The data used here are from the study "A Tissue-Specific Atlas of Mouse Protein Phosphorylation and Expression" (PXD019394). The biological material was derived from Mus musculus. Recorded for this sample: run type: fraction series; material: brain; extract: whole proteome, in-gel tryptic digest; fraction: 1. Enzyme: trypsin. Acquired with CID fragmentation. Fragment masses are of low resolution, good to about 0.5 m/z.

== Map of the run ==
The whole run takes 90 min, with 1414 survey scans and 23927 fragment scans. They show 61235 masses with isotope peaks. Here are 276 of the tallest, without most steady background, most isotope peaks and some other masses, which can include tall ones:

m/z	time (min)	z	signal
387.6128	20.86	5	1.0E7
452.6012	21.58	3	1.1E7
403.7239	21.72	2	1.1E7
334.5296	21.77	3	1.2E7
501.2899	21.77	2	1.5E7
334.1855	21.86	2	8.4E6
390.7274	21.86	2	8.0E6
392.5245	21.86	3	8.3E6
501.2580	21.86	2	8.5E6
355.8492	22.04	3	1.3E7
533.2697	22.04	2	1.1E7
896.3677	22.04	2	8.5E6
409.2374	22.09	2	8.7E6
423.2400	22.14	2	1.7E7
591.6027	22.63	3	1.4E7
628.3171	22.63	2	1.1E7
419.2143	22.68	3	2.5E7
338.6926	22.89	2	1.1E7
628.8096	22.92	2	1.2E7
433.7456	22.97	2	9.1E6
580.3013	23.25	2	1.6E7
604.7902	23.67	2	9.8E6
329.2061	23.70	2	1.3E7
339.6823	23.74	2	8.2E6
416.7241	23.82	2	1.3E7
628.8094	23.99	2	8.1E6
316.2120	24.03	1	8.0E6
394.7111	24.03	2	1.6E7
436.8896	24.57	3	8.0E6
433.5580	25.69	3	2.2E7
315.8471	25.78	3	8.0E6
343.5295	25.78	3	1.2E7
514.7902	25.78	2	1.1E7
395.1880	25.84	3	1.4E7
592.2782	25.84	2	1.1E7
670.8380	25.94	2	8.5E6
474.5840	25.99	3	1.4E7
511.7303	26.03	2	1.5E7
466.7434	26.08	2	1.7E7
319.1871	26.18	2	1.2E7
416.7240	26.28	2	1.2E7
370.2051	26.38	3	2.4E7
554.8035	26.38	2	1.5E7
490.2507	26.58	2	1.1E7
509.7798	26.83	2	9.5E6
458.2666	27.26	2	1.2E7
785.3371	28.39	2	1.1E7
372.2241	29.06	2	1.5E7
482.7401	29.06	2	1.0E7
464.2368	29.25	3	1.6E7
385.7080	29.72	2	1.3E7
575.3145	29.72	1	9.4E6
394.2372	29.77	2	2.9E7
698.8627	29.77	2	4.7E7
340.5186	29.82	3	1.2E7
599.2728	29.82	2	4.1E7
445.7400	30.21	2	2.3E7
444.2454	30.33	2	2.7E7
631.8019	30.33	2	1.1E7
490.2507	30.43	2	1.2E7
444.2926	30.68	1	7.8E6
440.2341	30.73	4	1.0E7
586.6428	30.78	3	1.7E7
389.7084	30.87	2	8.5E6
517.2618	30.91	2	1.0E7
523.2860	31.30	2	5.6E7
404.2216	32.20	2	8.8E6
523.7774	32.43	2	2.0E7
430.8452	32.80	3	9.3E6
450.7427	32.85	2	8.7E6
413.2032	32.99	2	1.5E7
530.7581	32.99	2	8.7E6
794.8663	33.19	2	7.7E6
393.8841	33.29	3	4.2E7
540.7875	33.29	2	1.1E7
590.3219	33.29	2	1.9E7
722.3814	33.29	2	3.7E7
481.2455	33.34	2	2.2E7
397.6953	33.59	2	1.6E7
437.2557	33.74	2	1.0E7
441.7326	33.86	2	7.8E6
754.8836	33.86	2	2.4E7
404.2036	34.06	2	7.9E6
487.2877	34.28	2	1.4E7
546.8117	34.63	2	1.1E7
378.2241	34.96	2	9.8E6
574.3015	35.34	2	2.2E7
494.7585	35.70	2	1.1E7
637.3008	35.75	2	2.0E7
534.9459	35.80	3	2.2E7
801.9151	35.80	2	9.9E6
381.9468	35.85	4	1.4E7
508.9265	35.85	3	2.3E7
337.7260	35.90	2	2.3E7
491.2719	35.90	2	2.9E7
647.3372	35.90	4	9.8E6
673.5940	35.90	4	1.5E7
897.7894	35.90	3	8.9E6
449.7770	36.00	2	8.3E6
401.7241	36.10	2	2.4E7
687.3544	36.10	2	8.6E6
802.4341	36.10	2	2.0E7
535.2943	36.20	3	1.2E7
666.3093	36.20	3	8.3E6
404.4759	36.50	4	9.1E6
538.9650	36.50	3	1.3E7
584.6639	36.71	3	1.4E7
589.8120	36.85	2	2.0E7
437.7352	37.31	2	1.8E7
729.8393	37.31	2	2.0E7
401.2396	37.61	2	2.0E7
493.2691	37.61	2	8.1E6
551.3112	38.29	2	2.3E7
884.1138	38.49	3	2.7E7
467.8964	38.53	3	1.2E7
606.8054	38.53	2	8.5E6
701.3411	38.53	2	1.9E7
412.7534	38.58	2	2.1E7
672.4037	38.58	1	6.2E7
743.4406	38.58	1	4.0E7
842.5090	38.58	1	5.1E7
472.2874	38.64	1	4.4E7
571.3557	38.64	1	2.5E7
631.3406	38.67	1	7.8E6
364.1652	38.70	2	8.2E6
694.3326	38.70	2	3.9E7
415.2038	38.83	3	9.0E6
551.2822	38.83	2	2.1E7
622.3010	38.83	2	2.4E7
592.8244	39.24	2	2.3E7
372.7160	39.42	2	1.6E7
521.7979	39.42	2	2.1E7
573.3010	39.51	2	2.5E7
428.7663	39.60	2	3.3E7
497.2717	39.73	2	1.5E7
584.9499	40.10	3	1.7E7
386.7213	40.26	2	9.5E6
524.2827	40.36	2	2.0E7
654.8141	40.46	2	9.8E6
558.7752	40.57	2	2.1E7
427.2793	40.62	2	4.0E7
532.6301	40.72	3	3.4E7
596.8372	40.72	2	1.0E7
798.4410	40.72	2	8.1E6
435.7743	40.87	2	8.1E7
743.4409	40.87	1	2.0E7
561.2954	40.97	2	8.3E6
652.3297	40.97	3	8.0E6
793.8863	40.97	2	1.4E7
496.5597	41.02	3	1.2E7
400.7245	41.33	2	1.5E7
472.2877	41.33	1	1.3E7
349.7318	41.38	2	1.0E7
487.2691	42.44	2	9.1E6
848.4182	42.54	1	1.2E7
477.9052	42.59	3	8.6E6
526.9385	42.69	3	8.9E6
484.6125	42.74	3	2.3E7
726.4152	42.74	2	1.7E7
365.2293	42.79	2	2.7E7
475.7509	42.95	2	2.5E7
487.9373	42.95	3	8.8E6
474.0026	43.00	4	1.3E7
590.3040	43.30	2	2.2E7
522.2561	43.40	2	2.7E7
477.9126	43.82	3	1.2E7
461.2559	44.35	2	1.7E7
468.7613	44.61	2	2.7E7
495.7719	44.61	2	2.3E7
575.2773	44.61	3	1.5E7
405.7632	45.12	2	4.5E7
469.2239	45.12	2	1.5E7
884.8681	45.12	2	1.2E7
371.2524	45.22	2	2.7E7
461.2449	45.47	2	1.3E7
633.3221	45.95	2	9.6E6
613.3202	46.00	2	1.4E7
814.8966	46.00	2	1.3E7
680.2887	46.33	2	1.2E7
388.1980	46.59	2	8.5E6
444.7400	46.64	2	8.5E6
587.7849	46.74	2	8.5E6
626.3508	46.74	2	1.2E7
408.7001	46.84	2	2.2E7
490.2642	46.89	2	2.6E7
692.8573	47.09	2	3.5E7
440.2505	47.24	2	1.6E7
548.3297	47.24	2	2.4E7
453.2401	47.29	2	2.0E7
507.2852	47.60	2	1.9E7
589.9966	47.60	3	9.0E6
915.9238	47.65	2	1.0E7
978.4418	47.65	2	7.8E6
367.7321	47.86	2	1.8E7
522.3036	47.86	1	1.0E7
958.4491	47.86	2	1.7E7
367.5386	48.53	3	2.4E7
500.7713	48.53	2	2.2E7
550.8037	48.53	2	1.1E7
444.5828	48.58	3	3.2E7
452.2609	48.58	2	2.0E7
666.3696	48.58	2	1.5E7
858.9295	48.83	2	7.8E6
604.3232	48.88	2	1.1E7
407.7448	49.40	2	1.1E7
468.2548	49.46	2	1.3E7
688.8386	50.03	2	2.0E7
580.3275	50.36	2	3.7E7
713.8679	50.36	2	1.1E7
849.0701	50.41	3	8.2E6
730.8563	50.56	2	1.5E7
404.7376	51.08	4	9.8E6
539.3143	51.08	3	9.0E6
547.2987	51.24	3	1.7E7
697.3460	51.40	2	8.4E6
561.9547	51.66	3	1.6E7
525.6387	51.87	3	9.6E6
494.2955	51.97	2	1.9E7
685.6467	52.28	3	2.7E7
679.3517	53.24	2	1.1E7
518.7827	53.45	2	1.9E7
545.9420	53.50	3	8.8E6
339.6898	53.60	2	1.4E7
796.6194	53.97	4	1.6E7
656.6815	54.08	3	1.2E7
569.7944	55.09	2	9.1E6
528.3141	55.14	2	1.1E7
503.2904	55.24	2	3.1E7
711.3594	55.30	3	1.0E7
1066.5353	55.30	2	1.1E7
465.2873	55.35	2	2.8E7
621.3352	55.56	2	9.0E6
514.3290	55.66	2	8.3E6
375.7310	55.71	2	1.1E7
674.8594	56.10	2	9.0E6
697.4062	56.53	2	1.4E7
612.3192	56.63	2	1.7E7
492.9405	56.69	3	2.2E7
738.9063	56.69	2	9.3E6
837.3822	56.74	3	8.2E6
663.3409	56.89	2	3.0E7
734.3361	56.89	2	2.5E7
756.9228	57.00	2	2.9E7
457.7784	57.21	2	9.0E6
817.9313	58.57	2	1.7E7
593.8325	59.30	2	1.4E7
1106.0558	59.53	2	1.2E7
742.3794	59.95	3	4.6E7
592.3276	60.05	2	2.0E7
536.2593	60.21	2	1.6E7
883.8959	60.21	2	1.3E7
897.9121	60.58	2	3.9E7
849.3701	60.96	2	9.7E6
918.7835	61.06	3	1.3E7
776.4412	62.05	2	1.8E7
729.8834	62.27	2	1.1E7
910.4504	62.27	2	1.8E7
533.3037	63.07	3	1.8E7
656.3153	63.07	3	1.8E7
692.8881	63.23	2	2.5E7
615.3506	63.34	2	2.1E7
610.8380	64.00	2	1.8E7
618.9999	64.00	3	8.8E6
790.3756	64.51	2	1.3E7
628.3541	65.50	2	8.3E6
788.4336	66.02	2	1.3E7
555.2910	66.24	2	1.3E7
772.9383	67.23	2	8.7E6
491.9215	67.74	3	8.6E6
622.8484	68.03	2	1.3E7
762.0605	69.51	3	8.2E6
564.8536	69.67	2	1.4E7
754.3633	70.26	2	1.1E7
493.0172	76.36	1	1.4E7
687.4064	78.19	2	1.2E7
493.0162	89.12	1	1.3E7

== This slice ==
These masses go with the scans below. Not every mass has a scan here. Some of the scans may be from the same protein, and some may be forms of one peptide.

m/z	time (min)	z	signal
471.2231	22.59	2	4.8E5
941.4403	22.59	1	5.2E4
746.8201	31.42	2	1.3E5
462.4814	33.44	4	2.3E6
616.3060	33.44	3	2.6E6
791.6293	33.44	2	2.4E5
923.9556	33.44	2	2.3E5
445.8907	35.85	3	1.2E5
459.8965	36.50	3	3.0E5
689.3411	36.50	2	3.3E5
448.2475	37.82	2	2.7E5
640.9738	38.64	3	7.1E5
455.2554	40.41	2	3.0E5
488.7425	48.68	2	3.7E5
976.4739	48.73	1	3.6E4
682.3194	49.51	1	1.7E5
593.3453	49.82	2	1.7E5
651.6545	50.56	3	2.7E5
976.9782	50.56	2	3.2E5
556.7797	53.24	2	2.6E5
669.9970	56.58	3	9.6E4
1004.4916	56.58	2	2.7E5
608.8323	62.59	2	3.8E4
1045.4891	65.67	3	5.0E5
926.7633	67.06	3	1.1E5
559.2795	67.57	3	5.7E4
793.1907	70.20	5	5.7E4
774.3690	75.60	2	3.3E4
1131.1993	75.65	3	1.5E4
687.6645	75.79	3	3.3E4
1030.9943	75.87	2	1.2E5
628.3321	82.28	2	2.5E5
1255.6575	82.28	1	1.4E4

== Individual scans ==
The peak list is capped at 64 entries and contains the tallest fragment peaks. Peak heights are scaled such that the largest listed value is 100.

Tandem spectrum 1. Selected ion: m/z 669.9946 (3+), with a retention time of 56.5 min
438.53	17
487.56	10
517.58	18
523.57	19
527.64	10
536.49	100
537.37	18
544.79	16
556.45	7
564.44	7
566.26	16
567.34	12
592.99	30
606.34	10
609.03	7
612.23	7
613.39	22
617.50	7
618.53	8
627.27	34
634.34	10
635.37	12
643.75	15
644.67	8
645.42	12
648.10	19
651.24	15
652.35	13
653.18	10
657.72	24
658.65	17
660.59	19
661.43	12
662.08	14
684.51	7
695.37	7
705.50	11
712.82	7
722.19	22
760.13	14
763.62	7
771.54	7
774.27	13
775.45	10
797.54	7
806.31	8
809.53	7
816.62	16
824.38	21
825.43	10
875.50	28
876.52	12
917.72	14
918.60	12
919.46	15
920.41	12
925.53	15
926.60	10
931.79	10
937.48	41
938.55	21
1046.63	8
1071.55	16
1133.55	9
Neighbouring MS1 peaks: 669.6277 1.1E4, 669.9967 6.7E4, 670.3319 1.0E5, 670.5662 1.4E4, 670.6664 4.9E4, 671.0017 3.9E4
Annotation:
y5	645.42
y7	875.50
y9	1071.55
y9^2	536.49
y10^2	592.99
y11^2	657.72
y12^2	722.19
y13^2	771.54
y15^2	917.72
b5	566.26
b6	695.37
b7	824.38
b8	937.48
b10	1133.55
y12-H2O^2	712.82
b7-H2O	806.31
b8-H2O	919.46
b11-H2O^2	609.03
b7 M+1	825.43
y7 M+1	876.52
b8 M+1	938.55
Proposed peptide: SSYEVEELPVTEQELQK
Confidence: 99%
Source protein: Vacuolar protein sorting 13D (Vps13d, B1ART2)

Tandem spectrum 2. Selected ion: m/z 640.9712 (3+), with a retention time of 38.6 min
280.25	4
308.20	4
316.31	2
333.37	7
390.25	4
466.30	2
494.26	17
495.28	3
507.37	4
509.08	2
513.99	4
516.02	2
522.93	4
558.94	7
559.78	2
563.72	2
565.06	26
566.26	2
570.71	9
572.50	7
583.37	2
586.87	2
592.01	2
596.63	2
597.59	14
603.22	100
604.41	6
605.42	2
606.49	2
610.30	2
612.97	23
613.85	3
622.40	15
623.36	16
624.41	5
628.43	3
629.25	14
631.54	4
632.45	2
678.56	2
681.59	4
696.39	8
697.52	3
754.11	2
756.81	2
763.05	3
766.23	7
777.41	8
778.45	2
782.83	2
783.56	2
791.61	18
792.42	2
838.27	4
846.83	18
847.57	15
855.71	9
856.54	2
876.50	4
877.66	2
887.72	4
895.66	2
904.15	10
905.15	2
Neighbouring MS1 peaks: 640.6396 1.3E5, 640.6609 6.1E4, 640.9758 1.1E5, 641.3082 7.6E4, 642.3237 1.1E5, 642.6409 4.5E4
Annotation:
y3	390.25
y6	777.41
y7	876.50
y8^2	507.37
y10^2	612.97
y11^2	681.59
y12^2	763.05
y13^2	791.61
y14^2	855.71
y14^3	570.71
y15^2	904.15
y15^3	603.22
b6	696.39
b9^2	522.93
b10^2	572.50
y14-H2O^2 or y14-NH3^2	846.83
b6 M+1	697.52
y6 M+1	778.45
y7 M+1	877.66
Proposed peptide: LPQGYHPNHVEEEWGK with an M+1 precursor
Confidence: 70%
Alternative assignments: LPQGYHPN(deam)HVEEEWGK (15%)
A deamidated peptide is hard to tell from a heavier isotope of the unmodified one.
Source protein: Microtubule-actin cross-linking factor 1, isoforms 1/2/3/4 (Macf1, Q9QXZ0)

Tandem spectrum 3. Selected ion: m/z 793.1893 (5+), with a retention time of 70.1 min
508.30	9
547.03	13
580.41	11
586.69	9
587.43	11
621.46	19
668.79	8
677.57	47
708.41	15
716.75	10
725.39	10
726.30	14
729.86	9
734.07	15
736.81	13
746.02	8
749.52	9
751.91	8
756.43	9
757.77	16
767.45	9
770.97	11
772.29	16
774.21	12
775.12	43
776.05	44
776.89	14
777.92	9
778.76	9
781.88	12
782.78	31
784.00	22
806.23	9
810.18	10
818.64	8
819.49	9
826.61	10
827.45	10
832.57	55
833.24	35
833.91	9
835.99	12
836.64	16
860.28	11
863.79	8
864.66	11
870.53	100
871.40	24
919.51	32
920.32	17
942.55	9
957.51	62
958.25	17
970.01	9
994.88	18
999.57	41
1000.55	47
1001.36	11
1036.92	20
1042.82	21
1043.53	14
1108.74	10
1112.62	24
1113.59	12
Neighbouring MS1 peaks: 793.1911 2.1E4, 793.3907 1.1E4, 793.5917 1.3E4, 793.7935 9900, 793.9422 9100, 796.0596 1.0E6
Annotation:
y19^2	1112.62
y20^3	776.05
y22^3	832.57
y23^3	870.53
y24^3	919.51
y25^3	957.51
b4	508.30
b5	621.46
b6	708.41
b7	836.64
b9^2	547.03
b11^2	677.57
b12^2	734.07
Proposed peptide: HQELLSQQQNFIVATQSAQSFLDQHSHNLTPEER with an M+1 precursor
Confidence: 15%
Alternative assignments: HQELLSQQQN(deam)FIVATQSAQSFLDQHSHNLTPEER (10%)
Source protein: a variant or close relative of Microtubule-actin cross-linking factor 1, isoforms 1/2/3/4 (Macf1, Q9QXZ0), if the peptide is right

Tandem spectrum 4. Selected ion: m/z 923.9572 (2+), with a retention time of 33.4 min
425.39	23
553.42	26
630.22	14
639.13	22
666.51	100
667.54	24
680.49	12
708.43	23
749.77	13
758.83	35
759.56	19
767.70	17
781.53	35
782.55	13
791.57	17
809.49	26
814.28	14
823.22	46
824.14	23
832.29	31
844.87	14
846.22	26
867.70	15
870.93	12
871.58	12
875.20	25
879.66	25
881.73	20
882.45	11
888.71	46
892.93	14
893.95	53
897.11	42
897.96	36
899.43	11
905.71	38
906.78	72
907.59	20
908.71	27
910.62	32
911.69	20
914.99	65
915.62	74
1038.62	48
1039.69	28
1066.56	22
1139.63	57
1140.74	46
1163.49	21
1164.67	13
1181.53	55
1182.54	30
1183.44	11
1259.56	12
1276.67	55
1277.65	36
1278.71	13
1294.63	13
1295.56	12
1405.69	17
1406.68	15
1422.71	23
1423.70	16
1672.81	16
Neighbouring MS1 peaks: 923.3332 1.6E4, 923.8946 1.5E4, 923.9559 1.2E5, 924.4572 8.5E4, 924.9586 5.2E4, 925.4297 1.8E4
Annotation:
y3	425.39
y4	553.42
y5	666.51
y6	781.53
y7	910.62
y8	1038.62
y9	1139.63
y10	1276.67
y12^2	767.70
y13^2	832.29
y14^2	867.70
b6	708.43
b7	809.49
b9	1066.56
b10	1181.53
b11	1294.63
b12	1422.71
b14	1672.81
b10-H2O	1163.49
a6	680.49
y11 or b12-NH3	1405.69
parent-H2O^2	914.99
y5 M+1	667.54
y6 M+1	782.55
y7 M+1	911.69
y8 M+1	1039.69
y9 M+1	1140.74
b10-H2O M+1	1164.67
b10 M+1	1182.54
y10 M+1	1277.65
b11 M+1	1295.56
b12 M+1	1423.70
Proposed peptide: IAEQEHTQEDLQHLR
Confidence: 99%
Source protein: Microtubule-actin cross-linking factor 1, isoforms 1/2/3/4 (Macf1, Q9QXZ0)

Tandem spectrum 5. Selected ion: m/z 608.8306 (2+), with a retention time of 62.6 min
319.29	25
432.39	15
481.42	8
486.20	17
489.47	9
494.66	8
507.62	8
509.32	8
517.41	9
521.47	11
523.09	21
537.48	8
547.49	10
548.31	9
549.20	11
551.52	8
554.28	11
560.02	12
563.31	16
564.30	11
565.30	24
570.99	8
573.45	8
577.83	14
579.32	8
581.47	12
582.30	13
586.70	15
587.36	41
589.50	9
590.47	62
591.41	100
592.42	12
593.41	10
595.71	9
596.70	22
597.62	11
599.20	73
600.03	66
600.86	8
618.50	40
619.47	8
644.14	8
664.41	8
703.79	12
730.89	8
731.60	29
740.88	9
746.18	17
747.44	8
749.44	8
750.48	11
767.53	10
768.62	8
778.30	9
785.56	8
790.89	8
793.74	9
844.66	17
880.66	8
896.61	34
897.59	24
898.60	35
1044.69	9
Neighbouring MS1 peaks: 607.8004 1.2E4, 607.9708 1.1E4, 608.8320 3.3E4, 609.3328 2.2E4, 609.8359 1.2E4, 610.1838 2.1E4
Annotation:
y3	319.29
y4	432.39
y5	618.50
y6	731.60
y7	844.66
y9	1044.69
y9^2	523.09
y10^2	573.45
b7	785.56
b8	898.60
b6-H2O	581.47
b7-H2O	767.53
b8-H2O	880.66
y5 M+1	619.47
Proposed peptide: ATAELIWLN(deam)GK
Confidence: 95%
Source protein: Microtubule-actin cross-linking factor 1, isoforms 1/2/3/4 (Macf1, Q9QXZ0)

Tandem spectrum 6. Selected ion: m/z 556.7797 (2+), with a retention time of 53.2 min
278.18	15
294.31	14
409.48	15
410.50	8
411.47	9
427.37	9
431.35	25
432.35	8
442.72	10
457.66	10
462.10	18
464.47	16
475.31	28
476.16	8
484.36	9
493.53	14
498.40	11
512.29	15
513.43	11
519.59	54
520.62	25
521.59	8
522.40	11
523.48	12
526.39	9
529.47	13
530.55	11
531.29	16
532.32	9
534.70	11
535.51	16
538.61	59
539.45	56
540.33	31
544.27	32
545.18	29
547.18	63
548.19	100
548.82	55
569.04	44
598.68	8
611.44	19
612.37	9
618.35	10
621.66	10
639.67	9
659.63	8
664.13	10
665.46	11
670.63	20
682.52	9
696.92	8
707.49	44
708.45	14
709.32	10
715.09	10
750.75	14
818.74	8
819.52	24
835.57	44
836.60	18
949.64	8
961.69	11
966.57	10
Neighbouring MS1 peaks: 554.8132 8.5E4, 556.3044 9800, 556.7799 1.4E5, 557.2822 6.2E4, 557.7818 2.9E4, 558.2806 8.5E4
Annotation:
y2	294.31
y3	431.35
y4	544.27
y5	707.49
y6	835.57
y7	949.64
b2	278.18
b6	819.52
b7	966.57
parent-H2O^2	548.19
y3 M+1	432.35
y5 M+1	708.45
y6 M+1	836.60
Proposed peptide: YNQYIHFK
Confidence: 99%
Source protein: Microtubule-actin cross-linking factor 1, isoforms 1/2/3/4 (Macf1, Q9QXZ0)

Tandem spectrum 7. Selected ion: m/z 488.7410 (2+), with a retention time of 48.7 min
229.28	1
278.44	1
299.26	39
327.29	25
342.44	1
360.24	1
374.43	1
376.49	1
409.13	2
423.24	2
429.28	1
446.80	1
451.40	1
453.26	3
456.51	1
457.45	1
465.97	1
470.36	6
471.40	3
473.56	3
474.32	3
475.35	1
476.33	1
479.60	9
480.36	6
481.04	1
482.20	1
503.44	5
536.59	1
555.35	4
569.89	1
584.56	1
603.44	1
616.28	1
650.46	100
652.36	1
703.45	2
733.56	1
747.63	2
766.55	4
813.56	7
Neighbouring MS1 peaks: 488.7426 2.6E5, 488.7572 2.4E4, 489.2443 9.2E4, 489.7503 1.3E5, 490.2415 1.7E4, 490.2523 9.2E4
Annotation:
y4	503.44
y5	650.46
b2	327.29
b3	474.32
a2	299.26
parent-H2O^2	479.60
b3 M+1	475.35
Proposed peptide: YYFENLK
Confidence: 95%
Source protein: Vacuolar protein sorting 13D (Vps13d, B1ART2)

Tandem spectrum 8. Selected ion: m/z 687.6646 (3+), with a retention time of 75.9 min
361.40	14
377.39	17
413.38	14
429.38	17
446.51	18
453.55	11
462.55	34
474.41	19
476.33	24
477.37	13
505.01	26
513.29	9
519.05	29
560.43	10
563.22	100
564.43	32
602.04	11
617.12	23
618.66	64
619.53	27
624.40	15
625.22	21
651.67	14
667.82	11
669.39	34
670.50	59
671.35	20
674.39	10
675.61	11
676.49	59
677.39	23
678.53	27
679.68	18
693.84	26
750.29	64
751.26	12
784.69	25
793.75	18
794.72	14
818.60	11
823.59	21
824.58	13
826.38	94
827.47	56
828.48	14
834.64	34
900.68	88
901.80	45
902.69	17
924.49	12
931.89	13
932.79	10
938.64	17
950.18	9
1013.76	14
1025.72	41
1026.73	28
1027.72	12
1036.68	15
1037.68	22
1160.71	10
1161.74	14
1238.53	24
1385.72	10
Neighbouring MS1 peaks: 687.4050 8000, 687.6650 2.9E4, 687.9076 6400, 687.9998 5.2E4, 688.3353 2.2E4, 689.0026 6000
Annotation:
y3	377.39
y4	476.33
y5	563.22
y6	676.49
y7	823.59
y8	938.64
y9	1025.72
y9^2	513.29
y11^2	618.66
b7	826.38
b8^2	462.55
b9	1036.68
b9^2	519.05
b11	1238.53
b12	1385.72
b13^2	750.29
b14^2	793.75
y6 M+1	677.39
y7 M+1	824.58
b7 M+1	827.47
y9 M+1	1026.73
Proposed peptide: (pyro)-QFHETAEPISDFLSVTEK
Confidence: 99%
Source protein: a variant or close relative of Microtubule-actin cross-linking factor 1, isoforms 1/2/3/4 (Macf1, Q9QXZ0)

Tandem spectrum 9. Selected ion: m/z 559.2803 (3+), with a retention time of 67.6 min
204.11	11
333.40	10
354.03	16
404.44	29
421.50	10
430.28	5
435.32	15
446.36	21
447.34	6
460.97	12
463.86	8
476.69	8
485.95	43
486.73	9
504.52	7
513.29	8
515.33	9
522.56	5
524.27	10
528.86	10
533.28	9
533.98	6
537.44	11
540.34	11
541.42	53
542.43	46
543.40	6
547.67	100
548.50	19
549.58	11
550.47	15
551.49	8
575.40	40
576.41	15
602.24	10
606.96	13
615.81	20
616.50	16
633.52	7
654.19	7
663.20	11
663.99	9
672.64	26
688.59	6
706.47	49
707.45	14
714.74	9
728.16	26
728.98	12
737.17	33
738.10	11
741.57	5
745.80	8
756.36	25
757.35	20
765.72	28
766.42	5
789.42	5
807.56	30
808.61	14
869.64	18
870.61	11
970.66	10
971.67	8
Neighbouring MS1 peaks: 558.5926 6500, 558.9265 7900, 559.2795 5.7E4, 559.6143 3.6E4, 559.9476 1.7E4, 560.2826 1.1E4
Annotation:
y2	204.11
y3	333.40
y4	446.36
y5	575.40
y6	706.47
y6^2	354.03
y7	807.56
y7^2	404.44
y8^2	460.97
b4	540.34
b6	756.36
b7	869.64
b7^2	435.32
b8	970.66
b8^2	485.95
b10^2	615.81
b11^2	672.64
b12^2	737.17
y7-H2O	789.42
y11-H2O^2	633.52
b10-H2O^2	606.96
b13^2 or y13-H2O^2	765.72
y4 M+1	447.34
y5 M+1	576.41
y6 M+1	707.45
y7 M+1	808.61
b7 M+1	870.61
Proposed peptide: KTYFSELTMELEGK
Confidence: 99%
Source protein: Microtubule-actin cross-linking factor 1, isoforms 1/2/3/4 (Macf1, Q9QXZ0)

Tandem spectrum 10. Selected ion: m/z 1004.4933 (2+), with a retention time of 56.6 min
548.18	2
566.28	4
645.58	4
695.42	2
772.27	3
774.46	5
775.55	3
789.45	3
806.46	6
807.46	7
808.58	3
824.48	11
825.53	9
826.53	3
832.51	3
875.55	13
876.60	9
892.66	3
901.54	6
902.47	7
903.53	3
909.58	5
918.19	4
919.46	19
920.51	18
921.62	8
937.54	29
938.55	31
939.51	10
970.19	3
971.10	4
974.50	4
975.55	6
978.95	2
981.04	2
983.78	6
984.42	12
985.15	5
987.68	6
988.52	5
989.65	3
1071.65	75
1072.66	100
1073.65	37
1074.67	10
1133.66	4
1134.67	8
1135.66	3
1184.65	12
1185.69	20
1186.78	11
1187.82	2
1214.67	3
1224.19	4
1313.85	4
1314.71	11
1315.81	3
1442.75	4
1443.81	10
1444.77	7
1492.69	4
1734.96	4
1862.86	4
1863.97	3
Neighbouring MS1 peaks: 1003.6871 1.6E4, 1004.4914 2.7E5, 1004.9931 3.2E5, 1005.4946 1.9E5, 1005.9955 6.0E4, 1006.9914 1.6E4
The same neutral mass as scan 1, in a different charge state and at about the same time. The peaks in common include that scan's b5, b6, b7, b8, b10, y5, y7 and y9.
Annotation:
y5	645.58
y6	774.46
y7	875.55
y9	1071.65
y10	1184.65
y11	1313.85
y12	1442.75
b5	566.28
b6	695.42
b7	824.48
b8	937.54
b10	1133.66
b7-H2O	806.46
b8-H2O	919.46
y6 M+1	775.55
y7 M+1	876.60
Proposed peptide: SSYEVEELPVTEQELQK
Confidence: 99%
Source protein: Vacuolar protein sorting 13D (Vps13d, B1ART2)

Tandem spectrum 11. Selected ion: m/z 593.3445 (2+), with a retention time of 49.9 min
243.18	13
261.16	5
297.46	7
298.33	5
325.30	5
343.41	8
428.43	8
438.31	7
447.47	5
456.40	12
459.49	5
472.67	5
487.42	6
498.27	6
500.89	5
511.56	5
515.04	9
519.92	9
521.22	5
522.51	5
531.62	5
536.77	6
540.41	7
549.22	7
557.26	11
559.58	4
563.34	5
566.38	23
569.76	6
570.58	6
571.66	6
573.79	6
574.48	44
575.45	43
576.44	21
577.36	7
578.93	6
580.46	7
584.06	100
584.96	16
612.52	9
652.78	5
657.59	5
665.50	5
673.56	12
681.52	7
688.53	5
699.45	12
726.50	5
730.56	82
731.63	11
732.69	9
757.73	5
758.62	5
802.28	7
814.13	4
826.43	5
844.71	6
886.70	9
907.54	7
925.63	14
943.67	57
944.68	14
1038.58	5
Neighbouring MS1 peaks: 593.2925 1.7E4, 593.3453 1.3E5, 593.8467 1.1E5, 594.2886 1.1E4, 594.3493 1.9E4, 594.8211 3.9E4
Annotation:
y2	261.16
y4	487.42
y5	574.48
y6	673.56
y7	730.56
y9	886.70
y10	943.67
b2	243.18
b5	456.40
b7	612.52
b8	699.45
b10	925.63
b5-H2O	438.31
b8-H2O	681.52
b10-H2O	907.54
a5	428.43
parent-H2O^2	584.06
y7 M+1	731.63
y10 M+1	944.68
Proposed peptide: LEGGVGVSLINK
Confidence: 99%
Source protein: Vacuolar protein sorting 13D (Vps13d, B1ART2)

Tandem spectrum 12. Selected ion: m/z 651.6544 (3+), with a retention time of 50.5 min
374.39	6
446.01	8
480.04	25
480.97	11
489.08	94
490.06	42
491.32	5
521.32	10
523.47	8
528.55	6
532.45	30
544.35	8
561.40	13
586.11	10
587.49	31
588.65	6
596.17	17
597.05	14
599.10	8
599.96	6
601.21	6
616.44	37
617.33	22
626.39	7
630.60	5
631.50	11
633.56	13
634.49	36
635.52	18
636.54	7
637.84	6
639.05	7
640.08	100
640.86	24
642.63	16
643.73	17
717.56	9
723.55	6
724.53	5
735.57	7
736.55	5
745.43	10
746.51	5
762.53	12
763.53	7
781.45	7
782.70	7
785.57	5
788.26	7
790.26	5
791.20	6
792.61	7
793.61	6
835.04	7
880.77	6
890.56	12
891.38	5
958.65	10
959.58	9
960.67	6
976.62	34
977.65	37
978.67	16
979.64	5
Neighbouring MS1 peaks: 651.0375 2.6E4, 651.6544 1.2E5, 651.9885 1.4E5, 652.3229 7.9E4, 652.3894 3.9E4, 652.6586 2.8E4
Annotation:
y5	561.40
y7	735.57
y8	792.61
y10	976.62
y10^2	489.08
y11^2	532.45
b3	374.39
b4	521.32
b5	634.49
b6	762.53
b7	890.56
b7^2	446.01
b8	977.65
y5-NH3	544.35
y6-NH3	631.50
y10-H2O^2	480.04
b5-H2O	616.44
b6-NH3	745.43
b5 M+1	635.52
b6-NH3 M+1	746.51
b6 M+1	763.53
b7 M+1	891.38
b8 M+1	978.67
Proposed peptide: C(cam)NVFLQQSPSGSSATTLR
Confidence: 99%
Source protein: Microtubule-actin cross-linking factor 1, isoforms 1/2/3/4 (Macf1, Q9QXZ0)

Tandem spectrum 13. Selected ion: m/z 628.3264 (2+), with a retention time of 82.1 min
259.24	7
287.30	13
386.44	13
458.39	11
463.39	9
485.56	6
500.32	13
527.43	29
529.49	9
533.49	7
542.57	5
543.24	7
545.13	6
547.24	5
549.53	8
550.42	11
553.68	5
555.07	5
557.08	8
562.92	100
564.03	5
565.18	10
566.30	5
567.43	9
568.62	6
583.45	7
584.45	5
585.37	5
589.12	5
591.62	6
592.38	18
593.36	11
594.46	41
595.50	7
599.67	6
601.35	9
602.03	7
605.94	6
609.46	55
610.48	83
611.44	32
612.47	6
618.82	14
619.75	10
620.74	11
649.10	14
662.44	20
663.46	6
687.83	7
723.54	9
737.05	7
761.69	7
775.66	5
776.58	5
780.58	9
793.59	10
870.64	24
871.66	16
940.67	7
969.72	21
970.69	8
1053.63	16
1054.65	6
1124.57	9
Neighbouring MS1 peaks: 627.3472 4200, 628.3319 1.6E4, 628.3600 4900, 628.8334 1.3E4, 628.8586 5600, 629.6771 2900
Annotation:
y6	793.59
y7	940.67
y8	1053.63
y8^2	527.43
y9	1124.57
y9^2	562.92
b4	463.39
b5	592.38
y6-H2O	775.66
y8 M+1	1054.65
Proposed peptide: MALM(ox)EYQILK
Confidence: 95%
Source protein: Oligodendrocyte-myelin glycoprotein (Omg, G3XA53)

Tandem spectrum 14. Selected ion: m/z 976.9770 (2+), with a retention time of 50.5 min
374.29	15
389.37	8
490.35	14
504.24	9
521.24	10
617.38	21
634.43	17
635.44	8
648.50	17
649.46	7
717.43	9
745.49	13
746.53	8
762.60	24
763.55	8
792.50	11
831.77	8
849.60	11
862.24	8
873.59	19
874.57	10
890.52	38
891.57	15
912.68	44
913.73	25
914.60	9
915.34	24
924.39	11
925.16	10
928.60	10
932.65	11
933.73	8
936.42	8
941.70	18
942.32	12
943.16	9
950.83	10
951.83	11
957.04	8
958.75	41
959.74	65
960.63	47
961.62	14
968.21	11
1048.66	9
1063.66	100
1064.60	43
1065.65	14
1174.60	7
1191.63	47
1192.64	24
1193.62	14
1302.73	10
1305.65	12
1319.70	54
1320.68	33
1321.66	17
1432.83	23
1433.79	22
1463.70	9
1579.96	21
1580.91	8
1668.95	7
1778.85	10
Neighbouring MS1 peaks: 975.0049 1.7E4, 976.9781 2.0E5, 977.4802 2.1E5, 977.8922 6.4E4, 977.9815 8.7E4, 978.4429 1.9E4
Same neutral mass as scan 12, in a different charge state and at about the same time. Shared peaks include that scan's b3, b4, b5, b6, b7 and y8.
Annotation:
y3	389.37
y4	490.35
y6	648.50
y8	792.50
y11	1063.66
y12	1191.63
y13	1319.70
y14	1432.83
y15	1579.96
b3	374.29
b4	521.24
b5	634.43
b6	762.60
b7	890.52
b12	1305.65
b14	1463.70
b17	1778.85
y12-NH3	1174.60
y13-NH3	1302.73
b4-NH3	504.24
b5-NH3	617.38
b6-NH3	745.49
b7-NH3	873.59
parent-H2O^2	968.21
b5 M+1	635.44
y6 M+1	649.46
b6 M+1	763.55
b7-NH3 M+1	874.57
b7 M+1	891.57
y11 M+1	1064.60
y12 M+1	1192.64
y13 M+1	1320.68
y14 M+1	1433.79
y15 M+1	1580.91
Proposed peptide: C(cam)NVFLQQSPSGSSATTLR
Confidence: 99%
Source protein: Microtubule-actin cross-linking factor 1, isoforms 1/2/3/4 (Macf1, Q9QXZ0)

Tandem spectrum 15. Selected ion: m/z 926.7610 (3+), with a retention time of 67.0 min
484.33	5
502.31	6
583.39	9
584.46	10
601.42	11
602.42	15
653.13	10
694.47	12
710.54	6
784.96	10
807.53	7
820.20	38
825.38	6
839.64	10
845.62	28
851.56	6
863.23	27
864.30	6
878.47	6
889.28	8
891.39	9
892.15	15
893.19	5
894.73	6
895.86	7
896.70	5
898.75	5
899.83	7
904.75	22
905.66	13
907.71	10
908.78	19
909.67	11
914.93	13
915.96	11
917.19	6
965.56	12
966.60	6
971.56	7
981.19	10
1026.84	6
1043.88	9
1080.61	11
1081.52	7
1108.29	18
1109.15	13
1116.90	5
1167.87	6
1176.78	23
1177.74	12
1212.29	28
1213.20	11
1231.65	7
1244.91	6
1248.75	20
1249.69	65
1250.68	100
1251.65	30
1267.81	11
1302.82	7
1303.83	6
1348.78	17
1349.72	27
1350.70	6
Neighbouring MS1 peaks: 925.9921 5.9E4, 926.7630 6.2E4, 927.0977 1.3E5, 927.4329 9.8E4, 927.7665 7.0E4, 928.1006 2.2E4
Annotation:
y6	694.47
y7	807.53
y8	878.47
y9	965.56
y10	1080.61
y12^2	653.13
y13^2	710.54
y16^2	904.75
y19^2	1108.29
y20^2	1176.78
y20^3	784.96
y21^2	1212.29
b8	971.56
b10	1231.65
b15^2	907.71
b23^2	1302.82
y9 M+1	966.60
y10 M+1	1081.52
Proposed peptide: NLQAHYEDFLQDSHDSALFSVADR
Confidence: 99%
Source protein: Microtubule-actin cross-linking factor 1, isoforms 1/2/3/4 (Macf1, Q9QXZ0)

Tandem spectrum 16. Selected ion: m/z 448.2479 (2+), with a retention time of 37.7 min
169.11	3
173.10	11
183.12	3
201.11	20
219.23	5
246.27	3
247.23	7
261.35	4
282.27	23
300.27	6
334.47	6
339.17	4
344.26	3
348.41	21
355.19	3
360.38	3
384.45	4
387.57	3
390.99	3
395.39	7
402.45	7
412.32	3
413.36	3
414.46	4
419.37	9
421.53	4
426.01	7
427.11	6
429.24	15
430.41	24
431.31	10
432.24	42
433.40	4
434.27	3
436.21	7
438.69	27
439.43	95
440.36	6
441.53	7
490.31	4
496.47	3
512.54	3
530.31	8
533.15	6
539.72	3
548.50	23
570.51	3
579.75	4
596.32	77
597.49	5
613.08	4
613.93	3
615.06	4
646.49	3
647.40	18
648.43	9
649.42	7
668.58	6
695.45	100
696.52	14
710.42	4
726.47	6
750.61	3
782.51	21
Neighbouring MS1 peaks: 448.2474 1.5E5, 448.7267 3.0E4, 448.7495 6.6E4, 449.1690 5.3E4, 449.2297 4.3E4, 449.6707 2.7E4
Annotation:
y2	261.35
y5	596.32
y6	695.45
y7	782.51
b2	201.11
b3	300.27
b5	548.50
y4-NH3	432.24
b2-H2O	183.12
b3-H2O	282.27
b4-H2O	429.24
b5-H2O	530.31
a2	173.10
a4	419.37
y3 or y6^2	348.41
parent-H2O^2	439.43
y4-NH3 M+1	433.40
y5 M+1	597.49
y6 M+1	696.52
Proposed peptide: LSVFTSNK
Confidence: 98%
Source protein: Vacuolar protein sorting 13D (Vps13d, B1ART2)

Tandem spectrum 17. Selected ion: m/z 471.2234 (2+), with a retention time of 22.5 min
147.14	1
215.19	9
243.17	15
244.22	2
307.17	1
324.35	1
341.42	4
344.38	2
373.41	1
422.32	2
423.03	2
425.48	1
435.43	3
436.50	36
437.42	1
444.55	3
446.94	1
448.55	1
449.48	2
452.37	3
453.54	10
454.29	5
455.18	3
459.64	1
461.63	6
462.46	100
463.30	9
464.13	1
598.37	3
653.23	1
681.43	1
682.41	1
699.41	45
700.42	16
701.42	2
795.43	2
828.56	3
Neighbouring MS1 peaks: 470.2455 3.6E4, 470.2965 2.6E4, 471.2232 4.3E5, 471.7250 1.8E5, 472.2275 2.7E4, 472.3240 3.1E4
Annotation:
y4	598.37
y5	699.41
y6	828.56
b2	243.17
b3	344.38
b6	795.43
y3-H2O	452.37
y5-H2O^2	341.42
a2	215.19
parent-H2O^2	462.46
y5 M+1	700.42
Proposed peptide: LETQYC(cam)K
Confidence: 99%
Source protein: Microtubule-actin cross-linking factor 1, isoforms 1/2/3/4 (Macf1, Q9QXZ0)

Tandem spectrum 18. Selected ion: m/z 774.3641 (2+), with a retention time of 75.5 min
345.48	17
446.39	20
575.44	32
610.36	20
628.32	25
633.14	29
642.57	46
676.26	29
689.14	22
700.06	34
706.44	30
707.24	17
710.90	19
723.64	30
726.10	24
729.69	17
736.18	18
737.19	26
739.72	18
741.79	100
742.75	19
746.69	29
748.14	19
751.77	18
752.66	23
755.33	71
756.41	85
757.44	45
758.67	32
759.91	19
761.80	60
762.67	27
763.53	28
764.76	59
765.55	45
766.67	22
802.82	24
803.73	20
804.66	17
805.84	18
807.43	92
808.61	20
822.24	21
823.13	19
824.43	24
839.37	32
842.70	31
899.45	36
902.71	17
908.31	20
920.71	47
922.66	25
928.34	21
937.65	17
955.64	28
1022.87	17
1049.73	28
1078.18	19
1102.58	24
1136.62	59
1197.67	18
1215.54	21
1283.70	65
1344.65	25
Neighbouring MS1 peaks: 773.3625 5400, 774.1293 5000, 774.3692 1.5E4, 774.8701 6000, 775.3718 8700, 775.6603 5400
Against scan 9, the neutral mass is about 128.11 Da lighter. Recurring here: scan 9's y4, y5, y6 and y7. Shifted by that mass: that scan's b6 to 628.32 (b5 here).
Annotation:
y4	446.39
y5	575.44
y6	706.44
y7	807.43
y8	920.71
y9	1049.73
y10	1136.62
y11	1283.70
y11^2	642.57
b5	628.32
b9	1102.58
b10	1215.54
b11	1344.65
b5-H2O	610.36
b7-H2O	824.43
b10-H2O	1197.67
y6 M+1	707.24
y7 M+1	808.61
Proposed peptide: TYFSELTMELEGK
Confidence: 90%
Source protein: Microtubule-actin cross-linking factor 1, isoforms 1/2/3/4 (Macf1, Q9QXZ0)

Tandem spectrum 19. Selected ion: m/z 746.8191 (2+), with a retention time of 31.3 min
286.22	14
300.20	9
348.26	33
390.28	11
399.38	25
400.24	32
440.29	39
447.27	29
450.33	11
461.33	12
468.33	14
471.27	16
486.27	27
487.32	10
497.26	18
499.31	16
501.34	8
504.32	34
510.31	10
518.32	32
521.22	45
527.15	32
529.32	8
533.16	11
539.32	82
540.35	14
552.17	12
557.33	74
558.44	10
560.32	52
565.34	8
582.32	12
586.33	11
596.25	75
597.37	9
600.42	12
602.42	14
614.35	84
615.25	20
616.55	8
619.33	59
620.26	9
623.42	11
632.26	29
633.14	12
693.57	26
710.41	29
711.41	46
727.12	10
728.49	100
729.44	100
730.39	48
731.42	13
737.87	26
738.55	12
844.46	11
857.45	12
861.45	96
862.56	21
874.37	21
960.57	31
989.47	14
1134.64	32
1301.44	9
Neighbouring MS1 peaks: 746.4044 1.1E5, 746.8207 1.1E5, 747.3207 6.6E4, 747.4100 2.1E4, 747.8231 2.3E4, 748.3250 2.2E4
Annotation:
y3	390.28
y4	504.32
y5	619.33
y7	861.45
y8	960.57
y9	1134.64
b4	533.16
b5	632.26
b7	874.37
b8	989.47
y2-NH3	286.22
y4-H2O	486.27
y7-NH3	844.46
b5-H2O	614.35
b7-NH3	857.45
parent-H2O^2	737.87
y5 M+1	620.26
b5 M+1	633.14
y7 M+1	862.56
Proposed peptide: NDEC(pam)VLEDNSQR
Confidence: 90%
Source protein: Microtubule-actin cross-linking factor 1, isoforms 1/2/3/4 (Macf1, Q9QXZ0)

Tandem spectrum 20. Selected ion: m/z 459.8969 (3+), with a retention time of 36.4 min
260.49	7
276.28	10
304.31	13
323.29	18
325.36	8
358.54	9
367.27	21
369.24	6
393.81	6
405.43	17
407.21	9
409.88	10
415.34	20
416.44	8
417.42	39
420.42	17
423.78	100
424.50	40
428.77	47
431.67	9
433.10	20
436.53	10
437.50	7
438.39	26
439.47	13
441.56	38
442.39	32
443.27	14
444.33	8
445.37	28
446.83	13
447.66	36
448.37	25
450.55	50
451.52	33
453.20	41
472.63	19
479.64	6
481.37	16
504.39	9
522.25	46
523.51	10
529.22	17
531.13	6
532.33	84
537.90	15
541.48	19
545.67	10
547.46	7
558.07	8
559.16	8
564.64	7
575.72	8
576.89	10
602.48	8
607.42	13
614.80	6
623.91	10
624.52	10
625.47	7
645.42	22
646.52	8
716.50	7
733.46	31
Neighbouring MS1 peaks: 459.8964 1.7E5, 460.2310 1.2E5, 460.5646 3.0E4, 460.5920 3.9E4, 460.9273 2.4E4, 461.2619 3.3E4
Annotation:
y2	304.31
y3	417.42
y4	532.33
y5	645.42
y7^2	428.77
b5	522.25
b7	733.46
b7^2	367.27
b8^2	423.78
b9^2	481.37
b10^2	537.90
b11^2	602.48
y5 M+1	646.52
Proposed peptide: HPASEPNLDLER
Confidence: 99%
Source protein: Microtubule-actin cross-linking factor 1, isoforms 1/2/3/4 (Macf1, Q9QXZ0)

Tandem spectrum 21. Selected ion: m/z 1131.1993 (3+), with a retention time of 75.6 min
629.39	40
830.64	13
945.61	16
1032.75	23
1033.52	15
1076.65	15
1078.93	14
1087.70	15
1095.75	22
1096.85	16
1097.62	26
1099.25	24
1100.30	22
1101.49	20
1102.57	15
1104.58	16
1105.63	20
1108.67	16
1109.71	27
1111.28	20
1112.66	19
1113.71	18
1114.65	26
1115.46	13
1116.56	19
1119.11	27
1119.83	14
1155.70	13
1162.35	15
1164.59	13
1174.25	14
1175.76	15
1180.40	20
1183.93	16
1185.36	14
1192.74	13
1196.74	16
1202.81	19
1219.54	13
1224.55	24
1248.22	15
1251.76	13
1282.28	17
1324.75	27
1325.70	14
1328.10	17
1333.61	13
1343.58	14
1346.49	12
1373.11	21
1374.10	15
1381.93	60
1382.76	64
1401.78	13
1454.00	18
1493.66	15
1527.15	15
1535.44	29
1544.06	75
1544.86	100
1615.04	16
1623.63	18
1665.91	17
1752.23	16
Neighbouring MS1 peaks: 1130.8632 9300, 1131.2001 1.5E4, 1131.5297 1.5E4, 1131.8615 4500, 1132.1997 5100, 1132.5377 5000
Annotation:
y6	629.39
y9	945.61
y12	1333.61
y13	1493.66
y19^2	1097.62
y25^2	1454.00
b19^2	1087.70
b21^2	1224.55
b24^2	1381.93
b27^2	1544.06
b29^2	1623.63
b24-H2O^2	1373.11
y10 or y18^2	1032.75
Proposed peptide: ATAELIWLN(deam)GKEEEELAC(cam)DWSDSNPNISAK
Confidence: 40%
Alternative assignments: ATAELIWLNGKEEEELAC(cam)DWSDSNPNISAK with an M+1 precursor (25%)
A deamidated peptide is hard to tell from a heavier isotope of the unmodified one.
Source protein: Microtubule-actin cross-linking factor 1, isoforms 1/2/3/4 (Macf1, Q9QXZ0), if the peptide is right

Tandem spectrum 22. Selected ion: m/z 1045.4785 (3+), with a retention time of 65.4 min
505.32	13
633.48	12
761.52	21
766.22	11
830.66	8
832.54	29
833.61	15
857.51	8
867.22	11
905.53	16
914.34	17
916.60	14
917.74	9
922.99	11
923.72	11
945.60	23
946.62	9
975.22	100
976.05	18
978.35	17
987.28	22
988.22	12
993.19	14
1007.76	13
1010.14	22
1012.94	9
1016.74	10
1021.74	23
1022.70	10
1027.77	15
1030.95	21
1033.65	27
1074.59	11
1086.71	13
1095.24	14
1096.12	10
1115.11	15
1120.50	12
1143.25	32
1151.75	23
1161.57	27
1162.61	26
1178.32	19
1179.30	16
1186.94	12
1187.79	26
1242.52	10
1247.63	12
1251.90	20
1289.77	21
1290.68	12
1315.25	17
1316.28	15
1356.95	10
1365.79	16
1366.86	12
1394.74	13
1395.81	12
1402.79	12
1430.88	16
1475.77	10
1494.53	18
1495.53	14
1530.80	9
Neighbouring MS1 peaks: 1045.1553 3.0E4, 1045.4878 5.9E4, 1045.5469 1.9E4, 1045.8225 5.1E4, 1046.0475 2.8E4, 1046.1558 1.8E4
Annotation:
y4	505.32
y5	633.48
y6	761.52
y7	832.54
y8	945.60
y9	1074.59
y10	1161.57
y11	1289.77
y12	1402.79
y13	1530.80
y13^2	766.22
y14^2	830.66
b7	905.53
b10	1120.50
b13	1475.77
b15^2	867.22
b16^2	923.72
b21^2	1187.79
b22^2	1251.90
b25^2	1430.88
b20-H2O^2	1143.25
y7 M+1	833.61
y8 M+1	946.62
y11 M+1	1290.68
Proposed peptide: TYHDLC(cam)DGSANQLQ(deam)QLQSELAQQTEQK
Confidence: 45%
Alternative assignments: TYHDLC(cam)DGSAN(deam)QLQQLQSELAQQTEQK (15%); TYHDLC(cam)DGSANQLQQLQSELAQQTEQK with an M+1 precursor (10%); TYHDLC(cam)DGSANQLQQ(deam)LQSELAQQTEQK (10%)
Source protein: Microtubule-actin cross-linking factor 1, isoforms 1/2/3/4 (Macf1, Q9QXZ0)

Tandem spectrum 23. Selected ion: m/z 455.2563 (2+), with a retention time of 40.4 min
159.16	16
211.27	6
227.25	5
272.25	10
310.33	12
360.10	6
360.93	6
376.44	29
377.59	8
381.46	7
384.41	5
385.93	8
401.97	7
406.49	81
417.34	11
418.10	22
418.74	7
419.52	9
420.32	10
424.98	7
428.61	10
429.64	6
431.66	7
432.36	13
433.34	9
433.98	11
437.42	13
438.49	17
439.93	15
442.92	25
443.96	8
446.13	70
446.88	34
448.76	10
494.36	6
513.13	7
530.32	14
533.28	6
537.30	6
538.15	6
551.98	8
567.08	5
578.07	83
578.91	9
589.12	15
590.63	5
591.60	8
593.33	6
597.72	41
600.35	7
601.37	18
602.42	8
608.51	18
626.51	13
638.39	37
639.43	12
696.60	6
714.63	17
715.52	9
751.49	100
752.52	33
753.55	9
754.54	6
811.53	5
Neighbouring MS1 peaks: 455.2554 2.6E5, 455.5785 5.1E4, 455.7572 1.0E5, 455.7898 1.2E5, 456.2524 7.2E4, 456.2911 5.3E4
Annotation:
y2	310.33
y4	537.30
y5	638.39
y6	751.49
y6^2	376.44
b2	159.16
b3	272.25
b6	600.35
parent-H2O^2	446.13
y5 M+1	639.43
y6 M+1	752.52
Proposed peptide: SALTNIYK
Confidence: 35%
Source protein: Vacuolar protein sorting 13D (Vps13d, B1ART2), if the peptide is right

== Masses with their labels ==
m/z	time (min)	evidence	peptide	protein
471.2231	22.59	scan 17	LETQYC(cam)K	Macf1
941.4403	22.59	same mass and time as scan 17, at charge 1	LETQYC(cam)K	Macf1
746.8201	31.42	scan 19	NDEC(pam)VLEDNSQR	Macf1
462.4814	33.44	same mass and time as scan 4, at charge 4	IAEQEHTQEDLQHLR	Macf1
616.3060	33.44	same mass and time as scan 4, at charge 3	IAEQEHTQEDLQHLR	Macf1
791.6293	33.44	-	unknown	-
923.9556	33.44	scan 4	IAEQEHTQEDLQHLR	Macf1
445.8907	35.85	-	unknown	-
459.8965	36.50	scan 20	HPASEPNLDLER	Macf1
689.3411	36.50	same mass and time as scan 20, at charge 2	HPASEPNLDLER	Macf1
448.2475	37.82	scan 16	LSVFTSNK	Vps13d
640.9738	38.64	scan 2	LPQGYHPNHVEEEWGK with an M+1 precursor (uncertain)	Macf1
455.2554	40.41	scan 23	SALTNIYK (only a guess)	Vps13d, if the peptide is right
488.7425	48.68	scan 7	YYFENLK	Vps13d
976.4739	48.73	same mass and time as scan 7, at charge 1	YYFENLK	Vps13d
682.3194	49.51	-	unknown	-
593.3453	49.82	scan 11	LEGGVGVSLINK	Vps13d
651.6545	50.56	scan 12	C(cam)NVFLQQSPSGSSATTLR	Macf1
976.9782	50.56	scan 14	C(cam)NVFLQQSPSGSSATTLR	Macf1
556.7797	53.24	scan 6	YNQYIHFK	Macf1
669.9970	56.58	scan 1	SSYEVEELPVTEQELQK	Vps13d
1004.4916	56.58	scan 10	SSYEVEELPVTEQELQK	Vps13d
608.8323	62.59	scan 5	ATAELIWLN(deam)GK	Macf1
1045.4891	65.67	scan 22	TYHDLC(cam)DGSANQLQ(deam)QLQSELAQQTEQK (modification uncertain)	Macf1
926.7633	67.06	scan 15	NLQAHYEDFLQDSHDSALFSVADR	Macf1
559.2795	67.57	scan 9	KTYFSELTMELEGK	Macf1
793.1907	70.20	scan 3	HQELLSQQQNFIVATQSAQSFLDQHSHNLTPEER with an M+1 precursor (only a guess)	a variant or close relative of Macf1, if the peptide is right
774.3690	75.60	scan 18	TYFSELTMELEGK	Macf1
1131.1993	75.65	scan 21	ATAELIWLN(deam)GKEEEELAC(cam)DWSDSNPNISAK (only a guess)	Macf1, if the peptide is right
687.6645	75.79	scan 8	(pyro)-QFHETAEPISDFLSVTEK	a variant or close relative of Macf1
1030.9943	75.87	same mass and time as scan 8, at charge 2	(pyro)-QFHETAEPISDFLSVTEK	a variant or close relative of Macf1
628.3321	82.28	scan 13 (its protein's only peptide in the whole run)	MALM(ox)EYQILK	Omg (rests on one peptide)
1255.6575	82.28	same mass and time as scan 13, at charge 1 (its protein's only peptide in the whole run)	MALM(ox)EYQILK	Omg (rests on one peptide)

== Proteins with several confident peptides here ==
- Scans 1, 7, 10, 11 and 16: 4 peptides of Vacuolar protein sorting 13D (Vps13d, B1ART2). These scans cover residues 3803-3819, 3835-3846, 3985-3991 and 3999-4006 of its 4390 residues. Scan 23 may belong here too.
- Scans 2, 4, 5, 6, 8, 9, 12, 14, 15, 17, 18, 19, 20 and 22: 13 peptides of Microtubule-actin cross-linking factor 1, isoforms 1/2/3/4 (Macf1, Q9QXZ0) or of its close relatives. Scans 3 and 21 may belong here too.